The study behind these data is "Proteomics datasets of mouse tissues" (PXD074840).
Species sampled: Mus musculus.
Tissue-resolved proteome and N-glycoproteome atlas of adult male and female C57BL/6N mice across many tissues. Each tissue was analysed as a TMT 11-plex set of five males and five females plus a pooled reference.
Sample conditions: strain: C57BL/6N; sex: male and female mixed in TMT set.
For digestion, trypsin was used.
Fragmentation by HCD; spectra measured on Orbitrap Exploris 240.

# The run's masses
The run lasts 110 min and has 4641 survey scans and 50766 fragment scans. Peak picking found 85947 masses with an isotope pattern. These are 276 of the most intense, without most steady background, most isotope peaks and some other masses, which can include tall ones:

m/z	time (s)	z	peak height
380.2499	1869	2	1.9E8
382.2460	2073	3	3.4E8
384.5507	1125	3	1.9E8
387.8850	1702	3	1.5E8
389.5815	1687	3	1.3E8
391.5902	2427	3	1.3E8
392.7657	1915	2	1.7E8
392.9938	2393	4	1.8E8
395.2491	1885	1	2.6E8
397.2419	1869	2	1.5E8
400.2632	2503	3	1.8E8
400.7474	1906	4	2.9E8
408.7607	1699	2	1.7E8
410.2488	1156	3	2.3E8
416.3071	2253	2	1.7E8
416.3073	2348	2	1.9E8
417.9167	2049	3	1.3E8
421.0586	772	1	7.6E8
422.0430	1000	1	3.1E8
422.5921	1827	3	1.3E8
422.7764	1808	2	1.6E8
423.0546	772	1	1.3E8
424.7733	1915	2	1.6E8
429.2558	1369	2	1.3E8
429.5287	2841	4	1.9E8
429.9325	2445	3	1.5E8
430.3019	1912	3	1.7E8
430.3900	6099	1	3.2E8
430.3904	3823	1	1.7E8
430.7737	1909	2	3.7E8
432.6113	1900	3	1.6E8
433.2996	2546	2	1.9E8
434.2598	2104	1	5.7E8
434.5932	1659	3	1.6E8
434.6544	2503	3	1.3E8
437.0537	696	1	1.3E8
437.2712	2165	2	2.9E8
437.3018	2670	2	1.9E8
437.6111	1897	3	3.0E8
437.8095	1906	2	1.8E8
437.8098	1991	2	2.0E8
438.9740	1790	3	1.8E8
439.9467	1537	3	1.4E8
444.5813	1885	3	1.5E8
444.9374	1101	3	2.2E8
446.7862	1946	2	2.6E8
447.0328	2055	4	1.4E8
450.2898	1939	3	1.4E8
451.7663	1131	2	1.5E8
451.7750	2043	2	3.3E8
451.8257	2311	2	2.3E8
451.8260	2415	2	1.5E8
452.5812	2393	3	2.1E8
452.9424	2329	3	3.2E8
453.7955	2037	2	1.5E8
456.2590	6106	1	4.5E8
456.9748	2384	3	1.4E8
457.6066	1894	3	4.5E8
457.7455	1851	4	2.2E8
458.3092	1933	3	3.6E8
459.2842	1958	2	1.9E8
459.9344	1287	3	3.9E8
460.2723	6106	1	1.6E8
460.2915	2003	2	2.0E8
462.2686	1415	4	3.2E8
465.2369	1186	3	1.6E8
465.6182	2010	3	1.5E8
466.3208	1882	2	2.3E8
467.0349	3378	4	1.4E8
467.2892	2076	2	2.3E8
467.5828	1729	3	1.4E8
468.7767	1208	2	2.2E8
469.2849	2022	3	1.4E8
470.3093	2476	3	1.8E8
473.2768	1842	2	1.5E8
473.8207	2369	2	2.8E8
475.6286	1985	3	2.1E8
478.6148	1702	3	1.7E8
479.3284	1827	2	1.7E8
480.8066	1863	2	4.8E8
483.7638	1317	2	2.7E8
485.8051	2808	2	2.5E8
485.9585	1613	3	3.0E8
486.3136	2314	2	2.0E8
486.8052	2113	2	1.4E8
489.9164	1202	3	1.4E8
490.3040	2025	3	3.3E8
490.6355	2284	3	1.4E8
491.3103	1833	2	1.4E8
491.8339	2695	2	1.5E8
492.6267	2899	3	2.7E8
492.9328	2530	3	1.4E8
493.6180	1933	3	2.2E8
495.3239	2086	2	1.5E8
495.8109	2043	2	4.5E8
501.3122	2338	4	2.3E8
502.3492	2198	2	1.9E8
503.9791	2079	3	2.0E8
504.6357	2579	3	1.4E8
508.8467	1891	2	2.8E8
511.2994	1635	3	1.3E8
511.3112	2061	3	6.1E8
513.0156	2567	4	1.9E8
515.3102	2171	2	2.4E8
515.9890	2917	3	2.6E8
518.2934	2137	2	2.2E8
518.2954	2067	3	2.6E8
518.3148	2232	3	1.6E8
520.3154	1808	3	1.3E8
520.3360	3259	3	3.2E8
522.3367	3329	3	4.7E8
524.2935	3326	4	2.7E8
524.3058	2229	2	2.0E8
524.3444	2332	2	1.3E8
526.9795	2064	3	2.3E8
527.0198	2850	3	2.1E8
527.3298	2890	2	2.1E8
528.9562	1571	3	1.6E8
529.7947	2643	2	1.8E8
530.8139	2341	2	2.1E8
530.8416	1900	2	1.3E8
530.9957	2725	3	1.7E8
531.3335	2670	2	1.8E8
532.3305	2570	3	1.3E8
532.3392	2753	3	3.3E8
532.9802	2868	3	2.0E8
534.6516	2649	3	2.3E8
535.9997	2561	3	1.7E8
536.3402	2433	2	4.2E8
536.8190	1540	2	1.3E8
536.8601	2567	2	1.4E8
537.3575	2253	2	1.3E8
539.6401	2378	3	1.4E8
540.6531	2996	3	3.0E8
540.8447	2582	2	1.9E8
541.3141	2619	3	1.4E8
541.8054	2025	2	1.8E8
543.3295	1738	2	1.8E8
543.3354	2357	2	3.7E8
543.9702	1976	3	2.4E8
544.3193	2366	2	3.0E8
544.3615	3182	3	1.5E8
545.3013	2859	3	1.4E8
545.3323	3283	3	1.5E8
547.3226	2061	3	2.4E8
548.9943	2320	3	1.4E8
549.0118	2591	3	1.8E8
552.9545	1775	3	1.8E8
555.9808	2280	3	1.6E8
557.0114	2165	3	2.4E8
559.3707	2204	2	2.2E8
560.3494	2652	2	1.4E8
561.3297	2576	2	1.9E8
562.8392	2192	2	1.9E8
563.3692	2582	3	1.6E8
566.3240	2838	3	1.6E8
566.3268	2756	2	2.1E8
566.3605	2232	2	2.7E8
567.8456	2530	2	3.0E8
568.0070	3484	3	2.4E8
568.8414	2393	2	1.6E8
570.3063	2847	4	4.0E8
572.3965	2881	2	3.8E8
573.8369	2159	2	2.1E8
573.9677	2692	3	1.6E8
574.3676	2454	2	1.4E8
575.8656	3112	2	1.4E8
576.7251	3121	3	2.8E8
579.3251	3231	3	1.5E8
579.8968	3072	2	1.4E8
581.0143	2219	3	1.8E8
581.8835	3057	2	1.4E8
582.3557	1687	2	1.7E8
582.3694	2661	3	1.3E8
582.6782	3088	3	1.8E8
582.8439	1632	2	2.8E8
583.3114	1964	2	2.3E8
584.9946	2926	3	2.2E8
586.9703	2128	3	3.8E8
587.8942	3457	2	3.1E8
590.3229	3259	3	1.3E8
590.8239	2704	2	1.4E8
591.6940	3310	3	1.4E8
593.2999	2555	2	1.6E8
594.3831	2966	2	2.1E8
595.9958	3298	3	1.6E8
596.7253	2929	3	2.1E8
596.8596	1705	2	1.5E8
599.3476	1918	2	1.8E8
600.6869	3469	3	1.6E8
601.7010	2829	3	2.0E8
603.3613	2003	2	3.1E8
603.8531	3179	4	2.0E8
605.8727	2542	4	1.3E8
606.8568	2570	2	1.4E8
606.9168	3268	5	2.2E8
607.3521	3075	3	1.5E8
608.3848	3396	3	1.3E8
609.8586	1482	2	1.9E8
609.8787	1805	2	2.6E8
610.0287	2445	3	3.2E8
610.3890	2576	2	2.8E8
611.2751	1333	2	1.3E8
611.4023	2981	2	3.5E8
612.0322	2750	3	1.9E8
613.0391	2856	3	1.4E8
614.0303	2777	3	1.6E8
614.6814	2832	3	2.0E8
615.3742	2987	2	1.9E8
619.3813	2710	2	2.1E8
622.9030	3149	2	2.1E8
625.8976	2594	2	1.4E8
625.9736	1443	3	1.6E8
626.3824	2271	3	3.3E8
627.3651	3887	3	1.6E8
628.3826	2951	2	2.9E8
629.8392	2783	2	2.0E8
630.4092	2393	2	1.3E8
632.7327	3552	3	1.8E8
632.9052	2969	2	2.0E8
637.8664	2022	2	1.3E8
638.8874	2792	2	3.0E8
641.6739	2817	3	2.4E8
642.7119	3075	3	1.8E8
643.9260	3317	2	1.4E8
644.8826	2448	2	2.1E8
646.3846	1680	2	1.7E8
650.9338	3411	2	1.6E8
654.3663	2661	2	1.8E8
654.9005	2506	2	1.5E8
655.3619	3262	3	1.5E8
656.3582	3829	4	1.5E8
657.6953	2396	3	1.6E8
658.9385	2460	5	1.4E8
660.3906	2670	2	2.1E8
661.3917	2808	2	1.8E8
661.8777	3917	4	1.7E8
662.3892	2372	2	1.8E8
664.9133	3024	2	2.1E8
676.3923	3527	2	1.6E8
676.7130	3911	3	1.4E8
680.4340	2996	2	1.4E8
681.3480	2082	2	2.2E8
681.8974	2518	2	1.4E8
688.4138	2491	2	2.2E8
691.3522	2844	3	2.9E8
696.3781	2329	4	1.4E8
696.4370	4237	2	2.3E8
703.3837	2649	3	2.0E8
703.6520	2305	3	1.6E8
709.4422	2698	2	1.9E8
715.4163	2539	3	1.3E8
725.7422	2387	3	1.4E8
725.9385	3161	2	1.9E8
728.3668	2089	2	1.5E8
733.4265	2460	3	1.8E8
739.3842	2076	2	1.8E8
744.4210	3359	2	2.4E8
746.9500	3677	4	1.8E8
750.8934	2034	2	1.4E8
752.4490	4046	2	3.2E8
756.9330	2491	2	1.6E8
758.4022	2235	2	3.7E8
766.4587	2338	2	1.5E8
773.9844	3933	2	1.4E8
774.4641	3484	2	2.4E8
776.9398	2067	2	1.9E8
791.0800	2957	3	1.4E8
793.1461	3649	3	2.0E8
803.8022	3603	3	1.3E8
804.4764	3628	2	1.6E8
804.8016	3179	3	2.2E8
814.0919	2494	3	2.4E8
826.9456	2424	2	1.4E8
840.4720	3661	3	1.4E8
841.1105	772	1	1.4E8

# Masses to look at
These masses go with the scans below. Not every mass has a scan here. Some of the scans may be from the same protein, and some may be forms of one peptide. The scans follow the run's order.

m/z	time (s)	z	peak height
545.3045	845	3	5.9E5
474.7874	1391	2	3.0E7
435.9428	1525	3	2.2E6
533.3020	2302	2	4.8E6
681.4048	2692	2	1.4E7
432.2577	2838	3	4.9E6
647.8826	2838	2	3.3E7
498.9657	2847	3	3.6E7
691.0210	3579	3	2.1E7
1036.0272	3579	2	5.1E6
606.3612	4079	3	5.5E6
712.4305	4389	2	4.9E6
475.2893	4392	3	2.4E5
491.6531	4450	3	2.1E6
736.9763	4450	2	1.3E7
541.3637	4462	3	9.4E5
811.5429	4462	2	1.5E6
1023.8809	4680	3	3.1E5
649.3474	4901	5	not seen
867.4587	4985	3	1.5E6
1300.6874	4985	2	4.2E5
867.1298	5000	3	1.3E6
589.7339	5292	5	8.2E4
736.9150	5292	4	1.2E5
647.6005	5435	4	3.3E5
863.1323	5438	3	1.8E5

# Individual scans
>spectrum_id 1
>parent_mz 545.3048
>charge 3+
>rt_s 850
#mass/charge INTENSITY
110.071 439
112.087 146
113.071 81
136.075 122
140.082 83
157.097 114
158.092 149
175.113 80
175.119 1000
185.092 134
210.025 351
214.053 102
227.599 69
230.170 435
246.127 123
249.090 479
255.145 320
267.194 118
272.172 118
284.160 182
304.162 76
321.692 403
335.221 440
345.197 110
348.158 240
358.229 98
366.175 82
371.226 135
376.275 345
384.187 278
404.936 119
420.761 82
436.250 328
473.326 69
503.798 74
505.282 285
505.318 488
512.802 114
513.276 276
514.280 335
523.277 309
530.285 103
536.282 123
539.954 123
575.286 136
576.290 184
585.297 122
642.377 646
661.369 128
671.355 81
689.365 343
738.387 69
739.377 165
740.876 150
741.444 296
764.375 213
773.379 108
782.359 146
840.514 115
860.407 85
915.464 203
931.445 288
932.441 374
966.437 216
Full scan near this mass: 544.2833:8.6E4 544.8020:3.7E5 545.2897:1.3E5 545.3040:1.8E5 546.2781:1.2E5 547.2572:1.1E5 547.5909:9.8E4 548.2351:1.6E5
Peak labels: no ion series assigned
Best candidate: unknown

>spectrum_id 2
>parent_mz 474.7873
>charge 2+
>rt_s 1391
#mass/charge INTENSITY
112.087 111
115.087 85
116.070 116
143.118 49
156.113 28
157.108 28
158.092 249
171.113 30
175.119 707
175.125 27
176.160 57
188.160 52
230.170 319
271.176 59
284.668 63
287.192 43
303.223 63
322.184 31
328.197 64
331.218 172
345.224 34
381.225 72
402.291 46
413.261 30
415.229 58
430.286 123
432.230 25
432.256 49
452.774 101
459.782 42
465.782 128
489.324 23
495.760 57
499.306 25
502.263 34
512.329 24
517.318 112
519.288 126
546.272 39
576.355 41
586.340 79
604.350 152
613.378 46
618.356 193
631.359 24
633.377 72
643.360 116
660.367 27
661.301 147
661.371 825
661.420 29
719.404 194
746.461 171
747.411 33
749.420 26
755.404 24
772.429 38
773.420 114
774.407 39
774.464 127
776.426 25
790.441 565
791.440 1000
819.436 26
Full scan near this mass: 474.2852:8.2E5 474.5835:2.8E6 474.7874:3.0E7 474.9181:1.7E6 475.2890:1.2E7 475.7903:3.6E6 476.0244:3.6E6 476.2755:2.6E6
Peak labels: y1 +R = 175.119, y3 +GL = 345.224, y4 +S = 432.256, y5 +S = 519.288, y6 +V = 618.356, b1 +[+229.1629]-T = 331.218, b2 +V = 430.286, b3 +S = 517.318, b4 +S = 604.350, b5 +G = 661.371, y1-H2O = 157.108, y1-NH3 = 158.092, y2-NH3 = 271.176, y3-NH3 = 328.197, y4-NH3 = 415.229, y5-NH3 = 502.263, b3-H2O = 499.306, b4-H2O = 586.340, b5-H2O = 643.360, a1 = 303.223, a2 = 402.291, a3 = 489.324, a4 = 576.355, a5 = 633.377, precursor-H2O 2+ = 465.782, int(GL-CO) = 143.118, int(GL) = 171.113, imm(R-NH3) = 112.087, whole tag = 230.170
Best candidate: [+229.1629]-TVSSGLR (99%)

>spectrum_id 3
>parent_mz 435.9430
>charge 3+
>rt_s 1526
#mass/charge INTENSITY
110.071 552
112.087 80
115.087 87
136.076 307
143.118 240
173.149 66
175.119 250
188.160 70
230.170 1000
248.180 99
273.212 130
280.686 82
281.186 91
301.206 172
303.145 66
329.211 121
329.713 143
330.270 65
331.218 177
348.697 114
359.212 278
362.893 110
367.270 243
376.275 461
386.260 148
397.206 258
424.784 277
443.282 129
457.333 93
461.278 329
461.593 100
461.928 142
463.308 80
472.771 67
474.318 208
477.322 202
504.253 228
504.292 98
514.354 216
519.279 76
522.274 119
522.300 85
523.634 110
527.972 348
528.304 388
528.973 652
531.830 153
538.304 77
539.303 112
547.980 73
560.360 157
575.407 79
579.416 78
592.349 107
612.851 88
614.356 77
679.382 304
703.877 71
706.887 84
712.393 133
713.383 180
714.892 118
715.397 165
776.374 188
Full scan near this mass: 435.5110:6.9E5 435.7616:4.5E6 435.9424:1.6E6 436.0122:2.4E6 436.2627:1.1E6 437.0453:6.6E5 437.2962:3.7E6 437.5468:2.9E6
Peak labels: y1 +K[+229.1629] = 376.275, y2 +T = 477.322, y3 +D = 592.349, y4 +S = 679.382, b2 +VK[+229.1629] = 457.333, b3 +G = 514.354, whole tag = 230.170
Best candidate: VK[+229.1629]GISDTK[+229.1629] (90%)

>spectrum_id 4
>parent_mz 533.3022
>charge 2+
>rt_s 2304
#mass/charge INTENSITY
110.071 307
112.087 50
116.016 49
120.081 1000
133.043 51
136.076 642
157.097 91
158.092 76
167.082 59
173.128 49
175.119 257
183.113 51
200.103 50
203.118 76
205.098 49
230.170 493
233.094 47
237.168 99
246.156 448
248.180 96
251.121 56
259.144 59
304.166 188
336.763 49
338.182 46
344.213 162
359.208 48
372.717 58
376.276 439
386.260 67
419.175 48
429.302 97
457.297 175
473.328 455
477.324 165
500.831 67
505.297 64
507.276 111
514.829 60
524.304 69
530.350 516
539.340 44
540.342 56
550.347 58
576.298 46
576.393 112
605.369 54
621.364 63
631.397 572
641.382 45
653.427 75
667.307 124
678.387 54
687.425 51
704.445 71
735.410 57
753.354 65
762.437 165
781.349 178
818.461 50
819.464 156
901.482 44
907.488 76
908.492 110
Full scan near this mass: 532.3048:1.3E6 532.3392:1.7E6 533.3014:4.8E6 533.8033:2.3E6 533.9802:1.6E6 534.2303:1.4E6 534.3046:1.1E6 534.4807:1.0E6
Peak labels: y1 +K[+229.1629] = 376.276, y2 +P = 473.328, y3 +G = 530.350, y4 +T = 631.397, y5 +M = 762.437, b2 +VG = 157.097, b3 +F = 304.166, y5-H2O 2+ = 372.717, imm(F) = 120.081, whole tag = 230.170
Best candidate: VGFMTGPK[+229.1629] (99%)

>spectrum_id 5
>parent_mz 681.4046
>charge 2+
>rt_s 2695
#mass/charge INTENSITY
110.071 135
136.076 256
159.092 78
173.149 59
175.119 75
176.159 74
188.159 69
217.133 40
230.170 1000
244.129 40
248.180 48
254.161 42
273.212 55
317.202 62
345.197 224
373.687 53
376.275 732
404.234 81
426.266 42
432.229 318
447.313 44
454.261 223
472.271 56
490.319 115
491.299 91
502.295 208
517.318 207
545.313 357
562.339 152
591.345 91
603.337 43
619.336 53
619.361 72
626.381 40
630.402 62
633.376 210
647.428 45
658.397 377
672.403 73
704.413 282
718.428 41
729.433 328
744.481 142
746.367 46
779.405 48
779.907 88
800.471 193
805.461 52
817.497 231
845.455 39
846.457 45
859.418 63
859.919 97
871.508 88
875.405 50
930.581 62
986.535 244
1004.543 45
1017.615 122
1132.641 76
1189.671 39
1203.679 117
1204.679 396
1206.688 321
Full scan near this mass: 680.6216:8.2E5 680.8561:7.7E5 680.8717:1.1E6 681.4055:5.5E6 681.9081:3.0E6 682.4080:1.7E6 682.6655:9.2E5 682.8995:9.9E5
Peak labels: y1 +K[+229.1629] = 376.275, y2 +D = 491.299, y3 +A = 562.339, y4 +A = 633.376, y5 +A = 704.413, y6 +L = 817.497, y7 +I = 930.581, y8 +S = 1017.615, b1 +[+229.1629]-D = 345.197, b2 +S = 432.229, b3 +I = 545.313, b4 +L = 658.397, b5 +A = 729.433, b6 +A = 800.471, b7 +A = 871.508, b8 +D = 986.535, a1 = 317.202, a2 = 404.234, a3 = 517.318, a4 = 630.402, precursor-H2O 2+ = 672.403, whole tag = 230.170
Best candidate: [+229.1629]-DSILAAADK[+229.1629] (99%)

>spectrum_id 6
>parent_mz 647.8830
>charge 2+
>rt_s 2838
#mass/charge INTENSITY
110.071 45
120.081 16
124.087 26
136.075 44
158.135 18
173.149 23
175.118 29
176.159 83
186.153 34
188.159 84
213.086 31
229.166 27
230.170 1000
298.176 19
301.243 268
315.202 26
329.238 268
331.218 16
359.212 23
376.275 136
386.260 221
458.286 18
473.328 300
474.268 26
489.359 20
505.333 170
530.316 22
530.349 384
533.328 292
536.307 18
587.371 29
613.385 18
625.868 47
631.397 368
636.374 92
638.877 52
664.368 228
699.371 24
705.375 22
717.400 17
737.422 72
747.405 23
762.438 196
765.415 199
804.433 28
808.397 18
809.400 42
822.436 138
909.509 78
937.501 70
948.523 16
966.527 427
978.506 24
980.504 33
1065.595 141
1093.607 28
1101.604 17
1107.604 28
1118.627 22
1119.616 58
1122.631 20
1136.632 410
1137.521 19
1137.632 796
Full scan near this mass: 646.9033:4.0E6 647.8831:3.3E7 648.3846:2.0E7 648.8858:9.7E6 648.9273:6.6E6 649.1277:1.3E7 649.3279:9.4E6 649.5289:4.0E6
Against scan 4, this peptide measures about 229.16 Da heavier. Recurring here: scan 4's y1, y2, y3, y4 and y5. Moved by the same mass: that scan's b2 to 386.260, b3 to 533.328.
Peak labels: y1 +K[+229.1629] = 376.275, y2 +P = 473.328, y3 +G = 530.349, y4 +T = 631.397, y5 +M = 762.438, y6 +F = 909.509, y7 +G = 966.527, b1 +[+229.1629]-V = 329.238, b2 +G = 386.260, b3 +F = 533.328, b4 +M = 664.368, b5 +T = 765.415, b6 +G = 822.436, y4-H2O = 613.385, y7-H2O = 948.523, b5-H2O = 747.405, b6-H2O = 804.433, a1 = 301.243, a3 = 505.333, a4 = 636.374, a5 = 737.422, precursor-H2O 2+ = 638.877, imm(F) = 120.081, whole tag = 230.170
Best candidate: [+229.1629]-VGFMTGPK[+229.1629] (99%)

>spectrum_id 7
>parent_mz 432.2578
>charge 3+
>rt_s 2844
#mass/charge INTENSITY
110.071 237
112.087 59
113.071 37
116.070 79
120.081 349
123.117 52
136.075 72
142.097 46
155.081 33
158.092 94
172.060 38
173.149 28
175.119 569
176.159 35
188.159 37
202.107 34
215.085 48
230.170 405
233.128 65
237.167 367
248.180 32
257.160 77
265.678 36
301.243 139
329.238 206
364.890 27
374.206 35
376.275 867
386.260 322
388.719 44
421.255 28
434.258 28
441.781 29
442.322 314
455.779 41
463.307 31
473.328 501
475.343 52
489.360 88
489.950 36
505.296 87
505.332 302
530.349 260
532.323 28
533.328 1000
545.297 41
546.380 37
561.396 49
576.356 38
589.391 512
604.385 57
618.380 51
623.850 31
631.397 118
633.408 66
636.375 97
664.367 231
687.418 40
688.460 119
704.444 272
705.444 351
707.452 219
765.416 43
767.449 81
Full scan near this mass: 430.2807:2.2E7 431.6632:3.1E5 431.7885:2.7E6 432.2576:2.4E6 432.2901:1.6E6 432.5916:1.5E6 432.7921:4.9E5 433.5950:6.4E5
Same neutral mass as scan 6, at another charge and at about the same time. Recurring here: that scan's b2, b3, b4, b5, y1, y2, y3 and y4.
Peak labels: y1 +K[+229.1629] = 376.275, y2 +P = 473.328, y2 2+ = 237.167, y3 +G = 530.349, y3 2+ = 265.678, y4 +T = 631.397, b1 +[+229.1629]-V = 329.238, b2 +G = 386.260, b3 +F = 533.328, b4 +M = 664.367, b5 +T = 765.416, a1 = 301.243, a3 = 505.332, a4 = 636.375, int(GP) = 155.081, imm(F) = 120.081, whole tag = 230.170
Best candidate: [+229.1629]-VGFMTGPK[+229.1629] (99%)

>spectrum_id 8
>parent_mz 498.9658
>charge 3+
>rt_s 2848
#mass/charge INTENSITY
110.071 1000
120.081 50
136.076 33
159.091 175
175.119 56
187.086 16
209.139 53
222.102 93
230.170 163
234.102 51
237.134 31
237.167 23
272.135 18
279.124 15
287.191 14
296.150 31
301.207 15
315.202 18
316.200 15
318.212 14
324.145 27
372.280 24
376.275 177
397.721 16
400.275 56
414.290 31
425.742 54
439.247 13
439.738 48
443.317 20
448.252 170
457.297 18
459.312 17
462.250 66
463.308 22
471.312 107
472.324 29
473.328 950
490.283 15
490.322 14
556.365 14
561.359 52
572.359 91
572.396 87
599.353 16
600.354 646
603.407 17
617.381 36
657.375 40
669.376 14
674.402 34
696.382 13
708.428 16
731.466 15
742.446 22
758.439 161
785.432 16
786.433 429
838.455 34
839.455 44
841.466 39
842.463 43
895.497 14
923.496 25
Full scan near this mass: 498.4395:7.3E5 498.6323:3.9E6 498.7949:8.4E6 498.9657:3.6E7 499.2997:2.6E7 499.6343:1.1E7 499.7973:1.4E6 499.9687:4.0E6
Peak labels: y1 +K[+229.1629] = 376.275, y2 +P = 473.328, y2 2+ = 237.167, y3 +V = 572.396, b1 +[+229.1629]-G = 287.191, b2 +L = 400.275, b3 +A = 471.312, b4 +E = 600.354, b5 +W = 786.433, b6 +H = 923.496, b6 2+ = 462.250, a2 = 372.280, a3 = 443.317, a4 = 572.359, a5 = 758.439, a6 = 895.497, int(HV-CO) = 209.139, int(HV) = 237.134, int(WH-CO) = 296.150, int(WH) = 324.145, imm(H) = 110.071, imm(W) = 159.091, whole tag = 230.170
Best candidate: [+229.1629]-GLAEWHVPK[+229.1629] (99%)

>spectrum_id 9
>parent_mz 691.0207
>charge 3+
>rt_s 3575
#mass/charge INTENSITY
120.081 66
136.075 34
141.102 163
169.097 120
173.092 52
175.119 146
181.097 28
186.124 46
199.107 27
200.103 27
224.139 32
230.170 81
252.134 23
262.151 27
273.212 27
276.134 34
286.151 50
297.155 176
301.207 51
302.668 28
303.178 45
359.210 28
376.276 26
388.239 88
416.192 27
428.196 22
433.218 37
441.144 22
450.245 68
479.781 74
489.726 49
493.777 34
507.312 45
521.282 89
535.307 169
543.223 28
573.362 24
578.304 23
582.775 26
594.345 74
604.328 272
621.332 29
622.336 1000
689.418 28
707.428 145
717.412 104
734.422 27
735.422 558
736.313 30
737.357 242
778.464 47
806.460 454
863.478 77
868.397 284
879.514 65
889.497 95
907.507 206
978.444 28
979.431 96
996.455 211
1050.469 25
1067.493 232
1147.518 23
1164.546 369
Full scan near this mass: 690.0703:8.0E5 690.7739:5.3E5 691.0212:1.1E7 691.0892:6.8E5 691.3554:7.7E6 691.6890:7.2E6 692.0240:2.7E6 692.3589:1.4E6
Peak labels: y1 +R = 175.119, y2 +Q = 303.178, y3 +F = 450.245, y4 +A = 521.282, y6 +DT = 737.357, y7 +M = 868.397, y8 +Q = 996.455, y9 +A = 1067.493, y10 +P = 1164.546, y10 2+ = 582.775, b1 +[+229.1629]-A = 301.207, b2 +S = 388.239, b3 +F = 535.307, b4 +S = 622.336, b5 +L = 735.422, b6 +A = 806.460, b7 +T = 907.507, y2-NH3 = 286.151, y3-NH3 = 433.218, y8-H2O = 978.444, y8-NH3 = 979.431, y8-H2O 2+ = 489.726, y9-NH3 = 1050.469, y10-NH3 = 1147.518, b4-H2O = 604.328, b5-H2O = 717.412, b7-H2O = 889.497, a1 = 273.212, a3 = 507.312, a4 = 594.345, a5 = 707.428, a6 = 778.464, a7 = 879.514, int(PA-CO) = 141.102, int(PA) = 169.097, int(AT) = 173.092, int(TP-H2O) = 181.097, int(TP) = 199.107, int(AQ) = 200.103, int(FQ) = 276.134, int(PAQ) = 297.155, int(PAQM) = 428.196, int(PAQMD) = 543.223, imm(F) = 120.081, whole tag = 230.170
Best candidate: [+229.1629]-ASFSLATPAQMDTAFQR (98%)

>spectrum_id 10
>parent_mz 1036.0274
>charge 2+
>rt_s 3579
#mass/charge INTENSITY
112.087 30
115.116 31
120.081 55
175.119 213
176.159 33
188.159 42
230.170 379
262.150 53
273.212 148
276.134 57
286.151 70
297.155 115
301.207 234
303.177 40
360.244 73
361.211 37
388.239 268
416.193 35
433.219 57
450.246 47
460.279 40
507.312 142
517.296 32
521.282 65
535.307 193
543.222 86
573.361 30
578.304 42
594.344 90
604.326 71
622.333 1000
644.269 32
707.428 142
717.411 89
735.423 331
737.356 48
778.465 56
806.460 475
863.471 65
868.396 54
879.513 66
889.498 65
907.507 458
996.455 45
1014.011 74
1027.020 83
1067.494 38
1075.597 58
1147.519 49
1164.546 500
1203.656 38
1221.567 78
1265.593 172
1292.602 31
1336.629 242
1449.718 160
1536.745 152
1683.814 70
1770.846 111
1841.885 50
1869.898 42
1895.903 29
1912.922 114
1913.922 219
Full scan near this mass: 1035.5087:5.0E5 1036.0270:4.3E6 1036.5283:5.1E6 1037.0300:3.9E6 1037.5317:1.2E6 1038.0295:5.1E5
The same neutral mass as scan 9, at another charge and at about the same time. Recurring here: scan 9's y2, y3, y4, y6, y7, y8, y9 and y10.
Peak labels: y1 +R = 175.119, y2 +Q = 303.177, y3 +F = 450.246, y4 +A = 521.282, y6 +DT = 737.356, y7 +M = 868.396, y8 +Q = 996.455, y9 +A = 1067.494, y10 +P = 1164.546, y11 +T = 1265.593, y12 +A = 1336.629, y14 +SL = 1536.745, y15 +F = 1683.814, y16 +S = 1770.846, b1 +[+229.1629]-A = 301.207, b2 +S = 388.239, b3 +F = 535.307, b4 +S = 622.333, b5 +L = 735.423, b6 +A = 806.460, b7 +T = 907.507, b9 +PA = 1075.597, b10 +Q = 1203.656, b12 +MD = 1449.718, y2-NH3 = 286.151, y3-NH3 = 433.219, y10-NH3 = 1147.519, b3-H2O = 517.296, b4-H2O = 604.326, b5-H2O = 717.411, b7-H2O = 889.498, a1 = 273.212, a2 = 360.244, a3 = 507.312, a4 = 594.344, a5 = 707.428, a6 = 778.465, a7 = 879.513, precursor-H2O 2+ = 1027.020, int(FQ) = 276.134, int(PAQ) = 297.155, int(PAQMD) = 543.222, int(PAQMDT) = 644.269, imm(R-NH3) = 112.087, imm(F) = 120.081, whole tag = 230.170
Best candidate: [+229.1629]-ASFSLATPAQMDTAFQR (99%)

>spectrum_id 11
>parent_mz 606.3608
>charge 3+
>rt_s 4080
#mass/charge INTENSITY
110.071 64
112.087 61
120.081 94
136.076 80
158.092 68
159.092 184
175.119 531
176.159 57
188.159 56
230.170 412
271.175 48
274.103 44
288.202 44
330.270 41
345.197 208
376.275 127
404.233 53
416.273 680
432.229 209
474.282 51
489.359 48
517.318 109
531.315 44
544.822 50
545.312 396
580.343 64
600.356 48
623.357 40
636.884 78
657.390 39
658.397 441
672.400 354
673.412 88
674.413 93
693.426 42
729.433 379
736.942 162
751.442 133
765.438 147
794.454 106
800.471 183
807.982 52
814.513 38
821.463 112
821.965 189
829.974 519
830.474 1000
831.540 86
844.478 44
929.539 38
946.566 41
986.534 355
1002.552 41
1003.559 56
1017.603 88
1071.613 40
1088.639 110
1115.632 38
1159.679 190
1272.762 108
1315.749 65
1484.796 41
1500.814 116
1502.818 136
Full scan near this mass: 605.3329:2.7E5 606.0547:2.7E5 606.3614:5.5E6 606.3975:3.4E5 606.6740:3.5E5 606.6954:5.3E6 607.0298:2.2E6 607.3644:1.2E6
Relative to scan 5, this peptide measures about 455.27 Da heavier. Recurring here: scan 5's b1, b2, b3, b4, b5, b6 and b8. Shifted by that mass: that scan's y1 to 831.540 (y4 here), y2 to 946.566 (y5 here), y3 to 1017.603 (y6 here), y4 to 1088.639 (y7 here), y5 to 1159.679 (y8 here).
Peak labels: y1 +R = 175.119, y2 +L = 288.202, y3 +W = 474.282, y4 +K[+229.1629] = 831.540, y4 2+ = 416.273, y5 +D = 946.566, y6 +A = 1017.603, y7 +A = 1088.639, y7 2+ = 544.822, y8 +A = 1159.679, y8 2+ = 580.343, y9 +L = 1272.762, y9 2+ = 636.884, y10 2+ +I = 693.426, y11 2+ +S = 736.942, b1 +[+229.1629]-D = 345.197, b2 +S = 432.229, b3 +I = 545.312, b4 +L = 658.397, b5 +A = 729.433, b6 +A = 800.471, b8 +AD = 986.534, b9 2+ +K[+229.1629] = 672.400, b10 2+ +W = 765.438, y1-NH3 = 158.092, y2-NH3 = 271.175, y4-NH3 = 814.513, y5-NH3 = 929.539, y7-NH3 = 1071.613, a2 = 404.233, a3 = 517.318, precursor-H2O 3+ = 600.356, imm(R-NH3) = 112.087, imm(W) = 159.092, whole tag = 230.170
Best candidate: [+229.1629]-DSILAAADK[+229.1629]WLR (99%)

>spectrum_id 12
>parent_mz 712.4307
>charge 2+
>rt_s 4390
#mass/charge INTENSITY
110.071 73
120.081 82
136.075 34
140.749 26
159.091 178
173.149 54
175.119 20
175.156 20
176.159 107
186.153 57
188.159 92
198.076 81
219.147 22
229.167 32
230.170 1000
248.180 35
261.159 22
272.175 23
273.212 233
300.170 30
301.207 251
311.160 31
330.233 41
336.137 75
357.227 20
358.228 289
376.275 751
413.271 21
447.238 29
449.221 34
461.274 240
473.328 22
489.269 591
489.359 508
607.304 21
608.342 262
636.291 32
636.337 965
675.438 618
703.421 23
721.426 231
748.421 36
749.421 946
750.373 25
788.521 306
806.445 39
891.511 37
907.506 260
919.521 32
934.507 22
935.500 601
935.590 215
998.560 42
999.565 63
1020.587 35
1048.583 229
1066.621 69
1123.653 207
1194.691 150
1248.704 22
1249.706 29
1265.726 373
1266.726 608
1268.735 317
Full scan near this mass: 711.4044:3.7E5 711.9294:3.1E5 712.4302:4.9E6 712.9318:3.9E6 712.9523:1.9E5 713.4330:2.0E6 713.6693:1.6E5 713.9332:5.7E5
Peak labels: y1 +K[+229.1629] = 376.275, y2 +I = 489.359, y3 +W = 675.438, y4 +L = 788.521, y5 +F = 935.590, y6 +M = 1066.621, y7 +G = 1123.653, b1 +[+229.1629]-A = 301.207, b2 +G = 358.228, b3 +M = 489.269, b4 +F = 636.337, b5 +L = 749.421, b6 +W = 935.500, b7 +I = 1048.583, a1 = 273.212, a2 = 330.233, a3 = 461.274, a4 = 608.342, a5 = 721.426, a6 = 907.506, a7 = 1020.587, precursor-H2O 2+ = 703.421, int(FL) = 261.159, int(LW-CO) = 272.175, int(LW) = 300.170, int(GMF) = 336.137, int(FLW) = 447.238, int(GMFL) = 449.221, imm(F) = 120.081, imm(W) = 159.091, whole tag = 230.170
Best candidate: [+229.1629]-AGMFLWIK[+229.1629] (99%)

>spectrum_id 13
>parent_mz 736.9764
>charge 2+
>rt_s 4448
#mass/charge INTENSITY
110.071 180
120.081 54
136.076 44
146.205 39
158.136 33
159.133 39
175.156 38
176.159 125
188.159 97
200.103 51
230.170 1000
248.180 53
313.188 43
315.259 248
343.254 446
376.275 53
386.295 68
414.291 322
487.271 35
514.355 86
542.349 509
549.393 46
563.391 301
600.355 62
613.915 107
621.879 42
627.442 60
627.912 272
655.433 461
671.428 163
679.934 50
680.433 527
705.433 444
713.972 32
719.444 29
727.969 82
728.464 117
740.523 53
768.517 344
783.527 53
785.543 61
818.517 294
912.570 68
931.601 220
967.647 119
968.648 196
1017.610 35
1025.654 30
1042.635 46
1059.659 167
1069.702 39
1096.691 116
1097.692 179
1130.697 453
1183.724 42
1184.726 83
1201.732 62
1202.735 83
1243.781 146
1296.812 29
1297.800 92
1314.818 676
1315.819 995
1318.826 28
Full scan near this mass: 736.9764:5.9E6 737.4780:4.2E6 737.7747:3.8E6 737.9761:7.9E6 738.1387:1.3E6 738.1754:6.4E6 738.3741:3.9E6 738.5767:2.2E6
Peak labels: y4 = 705.433, y5 +I = 818.517, y6 +L = 931.601, y7 +Q = 1059.659, y8 +A = 1130.697, b1 +[+229.1629]-L = 343.254, b2 +A = 414.291, b3 +Q = 542.349, b4 +L = 655.433, b5 +I = 768.517, b6 2+ +K[+229.1629] = 563.391, b7 2+ +E = 627.912, b8 2+ +S = 671.428, y7-NH3 = 1042.635, a1 = 315.259, a2 = 386.295, a3 = 514.355, a4 = 627.442, a5 = 740.523, precursor-H2O 2+ = 727.969, precursor-NH3 2+ = 728.464, int(AQ) = 200.103, int(AQL) = 313.188, whole tag = 230.170
Best candidate: [+229.1629]-LAQLIK[+229.1629]ESL (99%)

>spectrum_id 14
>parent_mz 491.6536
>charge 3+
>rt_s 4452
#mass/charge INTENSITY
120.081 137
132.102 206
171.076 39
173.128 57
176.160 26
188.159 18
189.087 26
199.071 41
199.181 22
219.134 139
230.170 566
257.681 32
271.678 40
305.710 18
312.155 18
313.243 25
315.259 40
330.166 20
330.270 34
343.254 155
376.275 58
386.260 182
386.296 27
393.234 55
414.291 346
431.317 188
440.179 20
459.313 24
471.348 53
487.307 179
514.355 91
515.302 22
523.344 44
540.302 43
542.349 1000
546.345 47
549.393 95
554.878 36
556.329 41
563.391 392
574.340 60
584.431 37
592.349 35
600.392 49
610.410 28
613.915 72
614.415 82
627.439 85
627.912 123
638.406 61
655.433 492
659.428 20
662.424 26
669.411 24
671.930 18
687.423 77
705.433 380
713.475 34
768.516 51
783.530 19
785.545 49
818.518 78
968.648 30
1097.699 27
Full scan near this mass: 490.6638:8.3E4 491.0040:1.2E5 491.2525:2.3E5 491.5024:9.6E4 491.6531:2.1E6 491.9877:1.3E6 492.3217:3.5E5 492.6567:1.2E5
The same neutral mass as scan 13, in a different charge state and at about the same time. Shared peaks include that scan's b2, b3, b4, b5, b6 2+, b7 2+, y4 and y5.
Peak labels: y1 +L = 132.102, y2 +S = 219.134, y4 +K[+229.1629]E = 705.433, y5 +I = 818.518, b1 +[+229.1629]-L = 343.254, b2 +A = 414.291, b3 +Q = 542.349, b4 +L = 655.433, b5 +I = 768.516, b6 2+ +K[+229.1629] = 563.391, b7 2+ +E = 627.912, y3-H2O = 330.166, y4-H2O = 687.423, b4-NH3 = 638.406, b6-NH3 2+ = 554.878, b8-H2O 2+ = 662.424, a1 = 315.259, a2 = 386.296, a3 = 514.355, a4 = 627.439, int(K[+229.1629]E-CO) = 459.313, int(IK[+229.1629]) = 471.348, int(K[+229.1629]E) = 487.307, int(K[+229.1629]ES-H2O) = 556.329, int(K[+229.1629]ES) = 574.340, int(LIK[+229.1629]) = 584.431, int(IK[+229.1629]E) = 600.392, int(LIK[+229.1629]E) = 713.475, whole tag = 230.170
Best candidate: [+229.1629]-LAQLIK[+229.1629]ESL (99%)

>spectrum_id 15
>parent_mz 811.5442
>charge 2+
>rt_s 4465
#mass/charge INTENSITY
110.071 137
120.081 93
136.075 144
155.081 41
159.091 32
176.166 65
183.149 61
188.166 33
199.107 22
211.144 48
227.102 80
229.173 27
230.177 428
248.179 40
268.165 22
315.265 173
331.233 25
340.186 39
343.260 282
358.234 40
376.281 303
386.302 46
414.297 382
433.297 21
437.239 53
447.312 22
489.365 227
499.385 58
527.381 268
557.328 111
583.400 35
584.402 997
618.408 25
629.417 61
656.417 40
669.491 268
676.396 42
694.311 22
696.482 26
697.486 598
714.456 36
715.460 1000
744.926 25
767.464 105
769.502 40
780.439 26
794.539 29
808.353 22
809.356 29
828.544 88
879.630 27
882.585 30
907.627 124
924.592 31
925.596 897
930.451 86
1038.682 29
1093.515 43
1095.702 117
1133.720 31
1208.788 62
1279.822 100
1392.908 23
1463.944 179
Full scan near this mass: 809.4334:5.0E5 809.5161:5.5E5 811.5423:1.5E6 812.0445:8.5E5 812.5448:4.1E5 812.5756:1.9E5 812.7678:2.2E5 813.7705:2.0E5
Peak labels: y1 +K[+229.1629] = 376.281, y2 +I = 489.365, y3 +E = 618.408, y4 +P = 715.460, y5 +L = 828.544, y6 +P = 925.596, y7 +I = 1038.682, y8 +G = 1095.702, y9 +L = 1208.788, y10 +A = 1279.822, b1 +[+229.1629]-I = 343.260, b2 +A = 414.297, b3 +L = 527.381, b4 +G = 584.402, b5 +I = 697.486, b6 +P = 794.539, b7 +L = 907.627, b9 +PE = 1133.720, a1 = 315.265, a2 = 386.302, a3 = 499.385, a5 = 669.491, a7 = 879.630, int(IP-CO) = 183.149, int(PE-CO) = 199.107, int(IP) = 211.144, int(PE) = 227.102, int(GIP) = 268.165, int(LPE) = 340.186, int(PLPE) = 437.239
Best candidate: [+229.1629]-IALGIPLPEIK[+229.1629] (90%)

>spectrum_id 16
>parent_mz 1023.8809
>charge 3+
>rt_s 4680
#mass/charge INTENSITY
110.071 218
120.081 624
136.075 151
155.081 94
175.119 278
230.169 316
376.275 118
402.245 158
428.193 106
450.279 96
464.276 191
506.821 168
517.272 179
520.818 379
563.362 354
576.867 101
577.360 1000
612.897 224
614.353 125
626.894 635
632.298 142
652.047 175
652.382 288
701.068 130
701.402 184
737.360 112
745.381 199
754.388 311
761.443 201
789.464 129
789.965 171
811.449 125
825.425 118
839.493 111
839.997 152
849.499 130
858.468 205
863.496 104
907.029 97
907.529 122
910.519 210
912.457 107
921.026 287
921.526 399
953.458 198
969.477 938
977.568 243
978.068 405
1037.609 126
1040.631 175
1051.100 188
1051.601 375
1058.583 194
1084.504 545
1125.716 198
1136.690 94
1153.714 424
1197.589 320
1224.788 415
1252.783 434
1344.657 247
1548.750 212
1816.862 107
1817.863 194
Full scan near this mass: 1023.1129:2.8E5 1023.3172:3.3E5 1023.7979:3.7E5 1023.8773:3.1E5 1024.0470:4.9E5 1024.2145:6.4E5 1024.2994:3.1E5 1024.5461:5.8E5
Peak labels: y1 +R = 175.119, y6 = 754.388, y7 +A = 825.425, y8 +S = 912.457, y9 +G = 969.477, y10 +D = 1084.504, y11 +I = 1197.589, y12 +F = 1344.657, y14 +GF = 1548.750, y17 +PGN[+0.9840] = 1817.863, b6 2+ = 464.276, b7 +L = 1040.631, b7 2+ = 520.818, b8 +L = 1153.714, b8 2+ = 577.360, b9 +V = 1252.783, b9 2+ = 626.894, b12 2+ +PGN[+0.9840] = 761.443, b14 2+ +GF = 863.496, y6-NH3 = 737.360, b5-NH3 = 811.449, b6-NH3 = 910.519, b8-NH3 = 1136.690, a8 = 1125.716, a9 = 1224.788, int(PG) = 155.081, imm(F) = 120.081, whole tag = 230.169
Best candidate: [+229.1629]-AIEREVLLVPGN[+0.9840]GFFIDGSAPTSFFR (95%)

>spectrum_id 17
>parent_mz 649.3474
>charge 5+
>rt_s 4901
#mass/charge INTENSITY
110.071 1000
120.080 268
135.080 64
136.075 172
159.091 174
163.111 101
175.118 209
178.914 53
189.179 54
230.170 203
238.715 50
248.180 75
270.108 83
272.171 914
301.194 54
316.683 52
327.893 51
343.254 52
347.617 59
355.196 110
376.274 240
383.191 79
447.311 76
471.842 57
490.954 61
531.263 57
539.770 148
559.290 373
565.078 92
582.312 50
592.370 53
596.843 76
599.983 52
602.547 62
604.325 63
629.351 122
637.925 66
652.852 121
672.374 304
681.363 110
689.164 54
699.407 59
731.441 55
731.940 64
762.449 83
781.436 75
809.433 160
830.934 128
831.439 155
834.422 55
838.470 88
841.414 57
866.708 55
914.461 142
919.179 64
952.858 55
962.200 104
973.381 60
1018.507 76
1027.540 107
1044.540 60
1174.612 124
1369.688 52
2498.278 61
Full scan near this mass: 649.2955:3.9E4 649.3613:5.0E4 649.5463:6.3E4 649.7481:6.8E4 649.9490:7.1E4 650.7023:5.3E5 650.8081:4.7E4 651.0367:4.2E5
Peak labels: y1 +R = 175.118, y2 +P = 272.171, b3 +[+229.1629]-EAE = 559.290, b4 +L = 672.374, b5 +H = 809.433, b8 2+ +PGD = 539.770, b10 2+ +LL = 652.852, b11 2+ +G = 681.363, b14 2+ +LGE = 830.934, b15 3+ +H = 599.983, a5 = 781.436, int(PGD) = 270.108, int(PGDL) = 383.191, imm(H) = 110.071, imm(F) = 120.080, imm(Y) = 136.075, whole tag = 230.170, b14 2+ M+1 = 831.439
Best candidate: [+229.1629]-EAELHPGDLLGLGEHFLFMYK[+229.1629]DPR (90%)

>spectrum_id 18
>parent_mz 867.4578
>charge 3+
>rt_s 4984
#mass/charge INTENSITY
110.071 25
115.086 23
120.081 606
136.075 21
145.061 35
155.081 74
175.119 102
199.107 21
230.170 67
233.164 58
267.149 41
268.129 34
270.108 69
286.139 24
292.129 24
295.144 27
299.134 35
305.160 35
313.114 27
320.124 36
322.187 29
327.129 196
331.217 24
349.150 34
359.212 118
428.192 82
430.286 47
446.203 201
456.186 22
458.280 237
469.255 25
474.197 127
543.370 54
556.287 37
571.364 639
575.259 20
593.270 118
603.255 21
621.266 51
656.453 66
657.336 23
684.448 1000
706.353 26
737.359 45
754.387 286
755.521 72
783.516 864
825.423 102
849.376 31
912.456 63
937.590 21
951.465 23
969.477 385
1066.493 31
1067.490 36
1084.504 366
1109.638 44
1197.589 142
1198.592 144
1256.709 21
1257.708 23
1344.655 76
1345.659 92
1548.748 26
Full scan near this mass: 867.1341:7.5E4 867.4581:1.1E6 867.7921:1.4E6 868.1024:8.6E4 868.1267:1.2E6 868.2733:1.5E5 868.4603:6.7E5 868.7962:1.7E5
Compared with scan 16, this peptide measures about 469.27 Da lighter. Shared peaks include that scan's y6, y7, y8, y9, y10, y11, y12 and y14. Moved by the same mass: that scan's b7 to 571.364 (b3 here), b8 to 684.448 (b4 here), b9 to 783.516 (b5 here).
Peak labels: y1 +R = 175.119, y2 +F = 322.187, y3 +F = 469.255, y4 +S = 556.287, y5 +T = 657.336, y6 +P = 754.387, y7 +A = 825.423, y8 +S = 912.456, y9 +G = 969.477, y10 +D = 1084.504, y11 +I = 1197.589, y12 +F = 1344.655, y14 +GF = 1548.748, b1 +[+229.1629]-E = 359.212, b2 +V = 458.280, b3 +L = 571.364, b4 +L = 684.448, b5 +V = 783.516, b7 +PG = 937.590, b9 +N[+0.9840]G = 1109.638, b10 +F = 1256.709, y2-NH3 = 305.160, y6-NH3 = 737.359, y9-H2O = 951.465, y10-H2O = 1066.493, a1 = 331.217, a2 = 430.286, a3 = 543.370, a4 = 656.453, a5 = 755.521, int(GS) = 145.061, int(PG) = 155.081, int(PT) = 199.107, int(FF-CO) = 267.149, int(PGN[+0.9840]) = 270.108, int(IDG) = 286.139, int(FF) = 295.144, int(N[+0.9840]GF) = 320.124, int(PGN[+0.9840]G) = 327.129, int(PGN[+0.9840]GF) = 474.197, int(PGN[+0.9840]GFF) = 621.266, imm(F) = 120.081, whole tag = 230.170, y10-H2O M+1 = 1067.490, y11 M+1 = 1198.592, b10 M+1 = 1257.708, y12 M+1 = 1345.659
Best candidate: [+229.1629]-EVLLVPGN[+0.9840]GFFIDGSAPTSFFR (98%)

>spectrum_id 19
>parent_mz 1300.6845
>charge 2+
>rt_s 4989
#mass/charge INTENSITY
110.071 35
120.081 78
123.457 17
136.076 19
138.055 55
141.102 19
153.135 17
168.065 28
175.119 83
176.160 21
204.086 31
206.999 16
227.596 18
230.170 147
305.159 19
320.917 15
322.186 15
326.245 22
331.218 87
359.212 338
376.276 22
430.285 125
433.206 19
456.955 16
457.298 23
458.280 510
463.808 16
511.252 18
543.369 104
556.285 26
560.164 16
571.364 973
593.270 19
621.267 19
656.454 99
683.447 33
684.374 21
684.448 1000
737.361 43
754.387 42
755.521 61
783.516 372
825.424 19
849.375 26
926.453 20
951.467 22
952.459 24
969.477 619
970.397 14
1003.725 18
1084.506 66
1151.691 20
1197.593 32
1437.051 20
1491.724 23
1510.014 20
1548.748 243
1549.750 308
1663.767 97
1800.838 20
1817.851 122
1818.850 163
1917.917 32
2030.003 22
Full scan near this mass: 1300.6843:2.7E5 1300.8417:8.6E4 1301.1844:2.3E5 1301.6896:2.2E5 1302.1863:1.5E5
The same neutral mass as scan 18, at another charge and at about the same time. Shared peaks include scan 18's y2, y4, y6, y7, y9, y10, y11 and y14.
Peak labels: y1 +R = 175.119, y2 +F = 322.186, y4 +SF = 556.285, y6 +PT = 754.387, y7 +A = 825.424, y9 +GS = 969.477, y10 +D = 1084.506, y11 +I = 1197.593, y13 +FF = 1491.724, y14 +G = 1548.748, y15 +N[+0.9840] = 1663.767, y17 +PG = 1817.851, y19 +LV = 2030.003, b1 +[+229.1629]-E = 359.212, b2 +V = 458.280, b3 +L = 571.364, b4 +L = 684.448, b5 +V = 783.516, y2-NH3 = 305.159, y6-NH3 = 737.361, y9-H2O = 951.467, y9-NH3 = 952.459, a1 = 331.218, a2 = 430.285, a3 = 543.369, a4 = 656.454, a5 = 755.521, int(VLL) = 326.245, int(FIDG) = 433.206, int(PGN[+0.9840]GFF) = 621.267, imm(F) = 120.081, whole tag = 230.170, y14 M+1 = 1549.750, y17 M+1 = 1818.850
Best candidate: [+229.1629]-EVLLVPGN[+0.9840]GFFIDGSAPTSFFR (98%)

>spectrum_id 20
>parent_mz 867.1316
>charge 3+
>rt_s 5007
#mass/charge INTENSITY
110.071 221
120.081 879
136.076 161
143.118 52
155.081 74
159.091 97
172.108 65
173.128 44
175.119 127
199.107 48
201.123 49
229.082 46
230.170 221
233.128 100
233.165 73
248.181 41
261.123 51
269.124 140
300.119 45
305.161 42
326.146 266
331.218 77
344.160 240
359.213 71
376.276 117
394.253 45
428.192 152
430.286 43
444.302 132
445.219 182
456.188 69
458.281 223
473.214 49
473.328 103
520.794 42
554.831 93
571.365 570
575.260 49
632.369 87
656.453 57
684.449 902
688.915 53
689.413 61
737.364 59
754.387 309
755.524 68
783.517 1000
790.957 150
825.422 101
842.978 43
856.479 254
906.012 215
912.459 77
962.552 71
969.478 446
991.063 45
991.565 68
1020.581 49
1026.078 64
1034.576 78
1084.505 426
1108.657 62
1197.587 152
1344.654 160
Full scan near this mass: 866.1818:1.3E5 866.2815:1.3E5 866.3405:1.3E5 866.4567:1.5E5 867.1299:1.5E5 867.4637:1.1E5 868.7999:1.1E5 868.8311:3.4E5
Relative to scan 18, the neutral mass is about 0.98 Da lighter. Shared peaks include scan 18's y1, y6, y7, y8, y9, y10, y11 and y12. Shifted by that mass: scan 18's b9 to 1108.657.
Peak labels: y1 +R = 175.119, y6 = 754.387, y7 +A = 825.422, y8 +S = 912.459, y9 +G = 969.478, y10 +D = 1084.505, y11 +I = 1197.587, y12 +F = 1344.654, b1 +[+229.1629]-E = 359.213, b2 +V = 458.281, b3 +L = 571.365, b4 +L = 684.449, b5 +V = 783.517, b9 = 1108.657, y2-NH3 = 305.161, y6-NH3 = 737.364, a1 = 331.218, a2 = 430.286, a4 = 656.453, a5 = 755.524, int(PG) = 155.081, int(PT) = 199.107, int(PGN) = 269.124, int(PGNG) = 326.146, int(PGNGF) = 473.214, imm(F) = 120.081, whole tag = 230.170
Best candidate: [+229.1629]-EVLLVPGNGFFIDGSAPTSFFR (99%)

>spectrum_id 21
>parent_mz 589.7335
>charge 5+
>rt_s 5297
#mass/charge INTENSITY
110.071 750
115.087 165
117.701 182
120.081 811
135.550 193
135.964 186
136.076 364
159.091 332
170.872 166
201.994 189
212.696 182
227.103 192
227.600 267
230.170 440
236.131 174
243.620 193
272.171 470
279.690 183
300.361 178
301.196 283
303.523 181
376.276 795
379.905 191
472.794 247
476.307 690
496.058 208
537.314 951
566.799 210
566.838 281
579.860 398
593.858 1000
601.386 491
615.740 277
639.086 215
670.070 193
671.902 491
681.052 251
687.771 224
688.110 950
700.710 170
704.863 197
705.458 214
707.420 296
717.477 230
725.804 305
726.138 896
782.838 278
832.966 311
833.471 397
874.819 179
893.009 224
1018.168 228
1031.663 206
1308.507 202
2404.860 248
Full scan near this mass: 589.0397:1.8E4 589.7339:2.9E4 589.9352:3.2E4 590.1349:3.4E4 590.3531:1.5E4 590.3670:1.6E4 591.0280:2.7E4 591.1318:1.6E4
Peak labels: y1 +K[+229.1629] = 376.276, y3 +PQ = 601.386, y3 2+ = 301.196, b4 2+ = 472.794, b5 2+ +E = 537.314, b6 2+ +L = 593.858, b8 2+ +VG = 671.902, b9 2+ +A = 707.420, b12 2+ +IEE = 893.009, imm(H) = 110.071, imm(F) = 120.081, whole tag = 230.170
Best candidate: [+229.1629]-K[+229.1629]ELDELVGAIEEHFFQPQK[+229.1629] (90%)

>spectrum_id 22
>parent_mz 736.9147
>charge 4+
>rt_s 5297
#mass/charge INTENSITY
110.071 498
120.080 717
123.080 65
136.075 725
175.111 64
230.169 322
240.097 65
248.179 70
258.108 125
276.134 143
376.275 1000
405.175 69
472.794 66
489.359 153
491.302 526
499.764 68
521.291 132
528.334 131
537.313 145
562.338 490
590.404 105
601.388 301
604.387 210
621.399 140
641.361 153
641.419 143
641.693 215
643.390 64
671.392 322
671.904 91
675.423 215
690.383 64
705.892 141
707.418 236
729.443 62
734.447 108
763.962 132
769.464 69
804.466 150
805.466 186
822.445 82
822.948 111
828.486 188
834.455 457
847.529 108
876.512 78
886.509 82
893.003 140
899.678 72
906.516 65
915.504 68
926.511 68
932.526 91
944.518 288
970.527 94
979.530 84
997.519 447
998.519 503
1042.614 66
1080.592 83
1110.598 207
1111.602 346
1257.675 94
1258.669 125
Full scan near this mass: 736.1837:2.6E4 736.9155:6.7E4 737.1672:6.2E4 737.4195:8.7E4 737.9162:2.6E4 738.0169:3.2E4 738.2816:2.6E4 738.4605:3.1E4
Same neutral mass as scan 21, at another charge and at about the same time. Shared peaks include that scan's b4 2+, b5 2+, b8 2+, b9 2+, b12 2+, y1 and y3.
Peak labels: y1 +K[+229.1629] = 376.275, y3 +PQ = 601.388, y4 +Q = 729.443, y5 +F = 876.512, b4 2+ = 472.794, b5 2+ +E = 537.313, b7 2+ +LV = 643.390, b8 2+ +G = 671.904, b9 2+ +A = 707.418, b10 2+ +I = 763.962, b11 2+ +E = 828.486, b12 2+ +E = 893.003, b13 3+ +H = 641.361, b14 3+ +F = 690.383, imm(H) = 110.071, imm(F) = 120.080, whole tag = 230.169, b13 3+ M+1 = 641.693
Best candidate: [+229.1629]-K[+229.1629]ELDELVGAIEEHFFQPQK[+229.1629] (99%)

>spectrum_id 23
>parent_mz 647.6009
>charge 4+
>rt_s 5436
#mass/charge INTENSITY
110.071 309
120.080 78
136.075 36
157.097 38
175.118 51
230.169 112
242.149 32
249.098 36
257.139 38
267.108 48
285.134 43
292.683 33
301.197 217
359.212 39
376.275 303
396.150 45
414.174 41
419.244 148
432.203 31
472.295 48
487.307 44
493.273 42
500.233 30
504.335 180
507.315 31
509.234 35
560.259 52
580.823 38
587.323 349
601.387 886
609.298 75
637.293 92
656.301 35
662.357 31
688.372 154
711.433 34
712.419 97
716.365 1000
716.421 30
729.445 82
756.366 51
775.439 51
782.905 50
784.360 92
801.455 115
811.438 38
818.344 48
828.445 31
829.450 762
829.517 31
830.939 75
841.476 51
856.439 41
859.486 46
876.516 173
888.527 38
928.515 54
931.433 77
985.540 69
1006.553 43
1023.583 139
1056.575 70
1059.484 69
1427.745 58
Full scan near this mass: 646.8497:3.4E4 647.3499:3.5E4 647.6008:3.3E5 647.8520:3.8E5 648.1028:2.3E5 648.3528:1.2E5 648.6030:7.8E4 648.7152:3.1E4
Compared with scan 22, this peptide measures about 357.26 Da lighter. Recurring here: scan 22's y1, y3, y4 and y5.
Peak labels: y1 +K[+229.1629] = 376.275, y2 +Q = 504.335, y3 +P = 601.387, y3 2+ = 301.197, y4 +Q = 729.445, y5 +F = 876.516, y6 +F = 1023.583, y7 2+ +H = 580.823, b1 +[+229.1629]-E = 359.212, b2 +L = 472.295, b3 +D = 587.323, b4 +E = 716.365, b5 +L = 829.450, b6 +V = 928.515, b7 +G = 985.540, b8 +A = 1056.575, b11 +IEE = 1427.745, b12 2+ +H = 782.905, b13 2+ +F = 856.439, y2-NH3 = 487.307, y3-NH3 2+ = 292.683, y4-H2O = 711.433, y4-NH3 = 712.419, y5-NH3 = 859.486, y6-NH3 = 1006.553, b5-H2O = 811.438, a4 = 688.372, a5 = 801.455, int(VG) = 157.097, int(GAI) = 242.149, int(EH-H2O) = 249.098, int(HF-CO) = 257.139, int(EH) = 267.108, int(HF) = 285.134, int(EEH) = 396.150, int(EHF) = 414.174, int(HFF) = 432.203, int(IEEH) = 509.234, int(HFFQ) = 560.259, imm(H) = 110.071, imm(F) = 120.080, whole tag = 230.169
Best candidate: [+229.1629]-ELDELVGAIEEHFFQPQK[+229.1629] (99%)

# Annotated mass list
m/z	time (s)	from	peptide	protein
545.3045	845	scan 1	no label	-
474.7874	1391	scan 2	[+229.1629]-TVSSGLR	Aadat
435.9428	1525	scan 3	VK[+229.1629]GISDTK[+229.1629]	Aadat
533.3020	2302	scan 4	VGFMTGPK[+229.1629]	Aadat
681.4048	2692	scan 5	[+229.1629]-DSILAAADK[+229.1629]	Aadat
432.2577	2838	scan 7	[+229.1629]-VGFMTGPK[+229.1629]	Aadat
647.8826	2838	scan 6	[+229.1629]-VGFMTGPK[+229.1629]	Aadat
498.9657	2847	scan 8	[+229.1629]-GLAEWHVPK[+229.1629]	Aadat
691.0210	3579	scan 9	[+229.1629]-ASFSLATPAQMDTAFQR	Aadat
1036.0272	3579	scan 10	[+229.1629]-ASFSLATPAQMDTAFQR	Aadat
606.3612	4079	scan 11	[+229.1629]-DSILAAADK[+229.1629]WLR	Aadat
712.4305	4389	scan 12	[+229.1629]-AGMFLWIK[+229.1629]	Aadat
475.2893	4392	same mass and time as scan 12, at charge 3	[+229.1629]-AGMFLWIK[+229.1629]	Aadat
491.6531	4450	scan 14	[+229.1629]-LAQLIK[+229.1629]ESL	Aadat
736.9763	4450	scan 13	[+229.1629]-LAQLIK[+229.1629]ESL	Aadat
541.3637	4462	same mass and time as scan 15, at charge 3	[+229.1629]-IALGIPLPEIK[+229.1629]	Cps1
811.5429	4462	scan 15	[+229.1629]-IALGIPLPEIK[+229.1629]	Cps1
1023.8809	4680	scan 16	[+229.1629]-AIEREVLLVPGN[+0.9840]GFFIDGSAPTSFFR	Aadat
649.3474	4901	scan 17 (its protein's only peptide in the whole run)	[+229.1629]-EAELHPGDLLGLGEHFLFMYK[+229.1629]DPR	Rasip1 (rests on one peptide)
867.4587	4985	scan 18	[+229.1629]-EVLLVPGN[+0.9840]GFFIDGSAPTSFFR	Aadat
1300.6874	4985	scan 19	[+229.1629]-EVLLVPGN[+0.9840]GFFIDGSAPTSFFR	Aadat
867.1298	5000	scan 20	[+229.1629]-EVLLVPGNGFFIDGSAPTSFFR	Aadat
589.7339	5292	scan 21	[+229.1629]-K[+229.1629]ELDELVGAIEEHFFQPQK[+229.1629]	Pgm2
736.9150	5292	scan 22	[+229.1629]-K[+229.1629]ELDELVGAIEEHFFQPQK[+229.1629]	Pgm2
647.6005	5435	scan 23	[+229.1629]-ELDELVGAIEEHFFQPQK[+229.1629]	Pgm2
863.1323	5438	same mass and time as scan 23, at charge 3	[+229.1629]-ELDELVGAIEEHFFQPQK[+229.1629]	Pgm2

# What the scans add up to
- Scans 2, 3, 4, 5, 6, 7, 8, 9, 10, 11, 12, 13, 14, 16, 18, 19 and 20: 11 peptides of Kynurenine/alpha-aminoadipate aminotransferase, mitochondrial (Aadat, Q9WVM8). These scans cover residues 264-278, 331-367 and 374-425 of its 425 residues.
- Scans 21, 22 and 23: 2 peptides of Phosphopentomutase (Pgm2, Q7TSV4). These scans cover residues 594-612 of its 620 residues.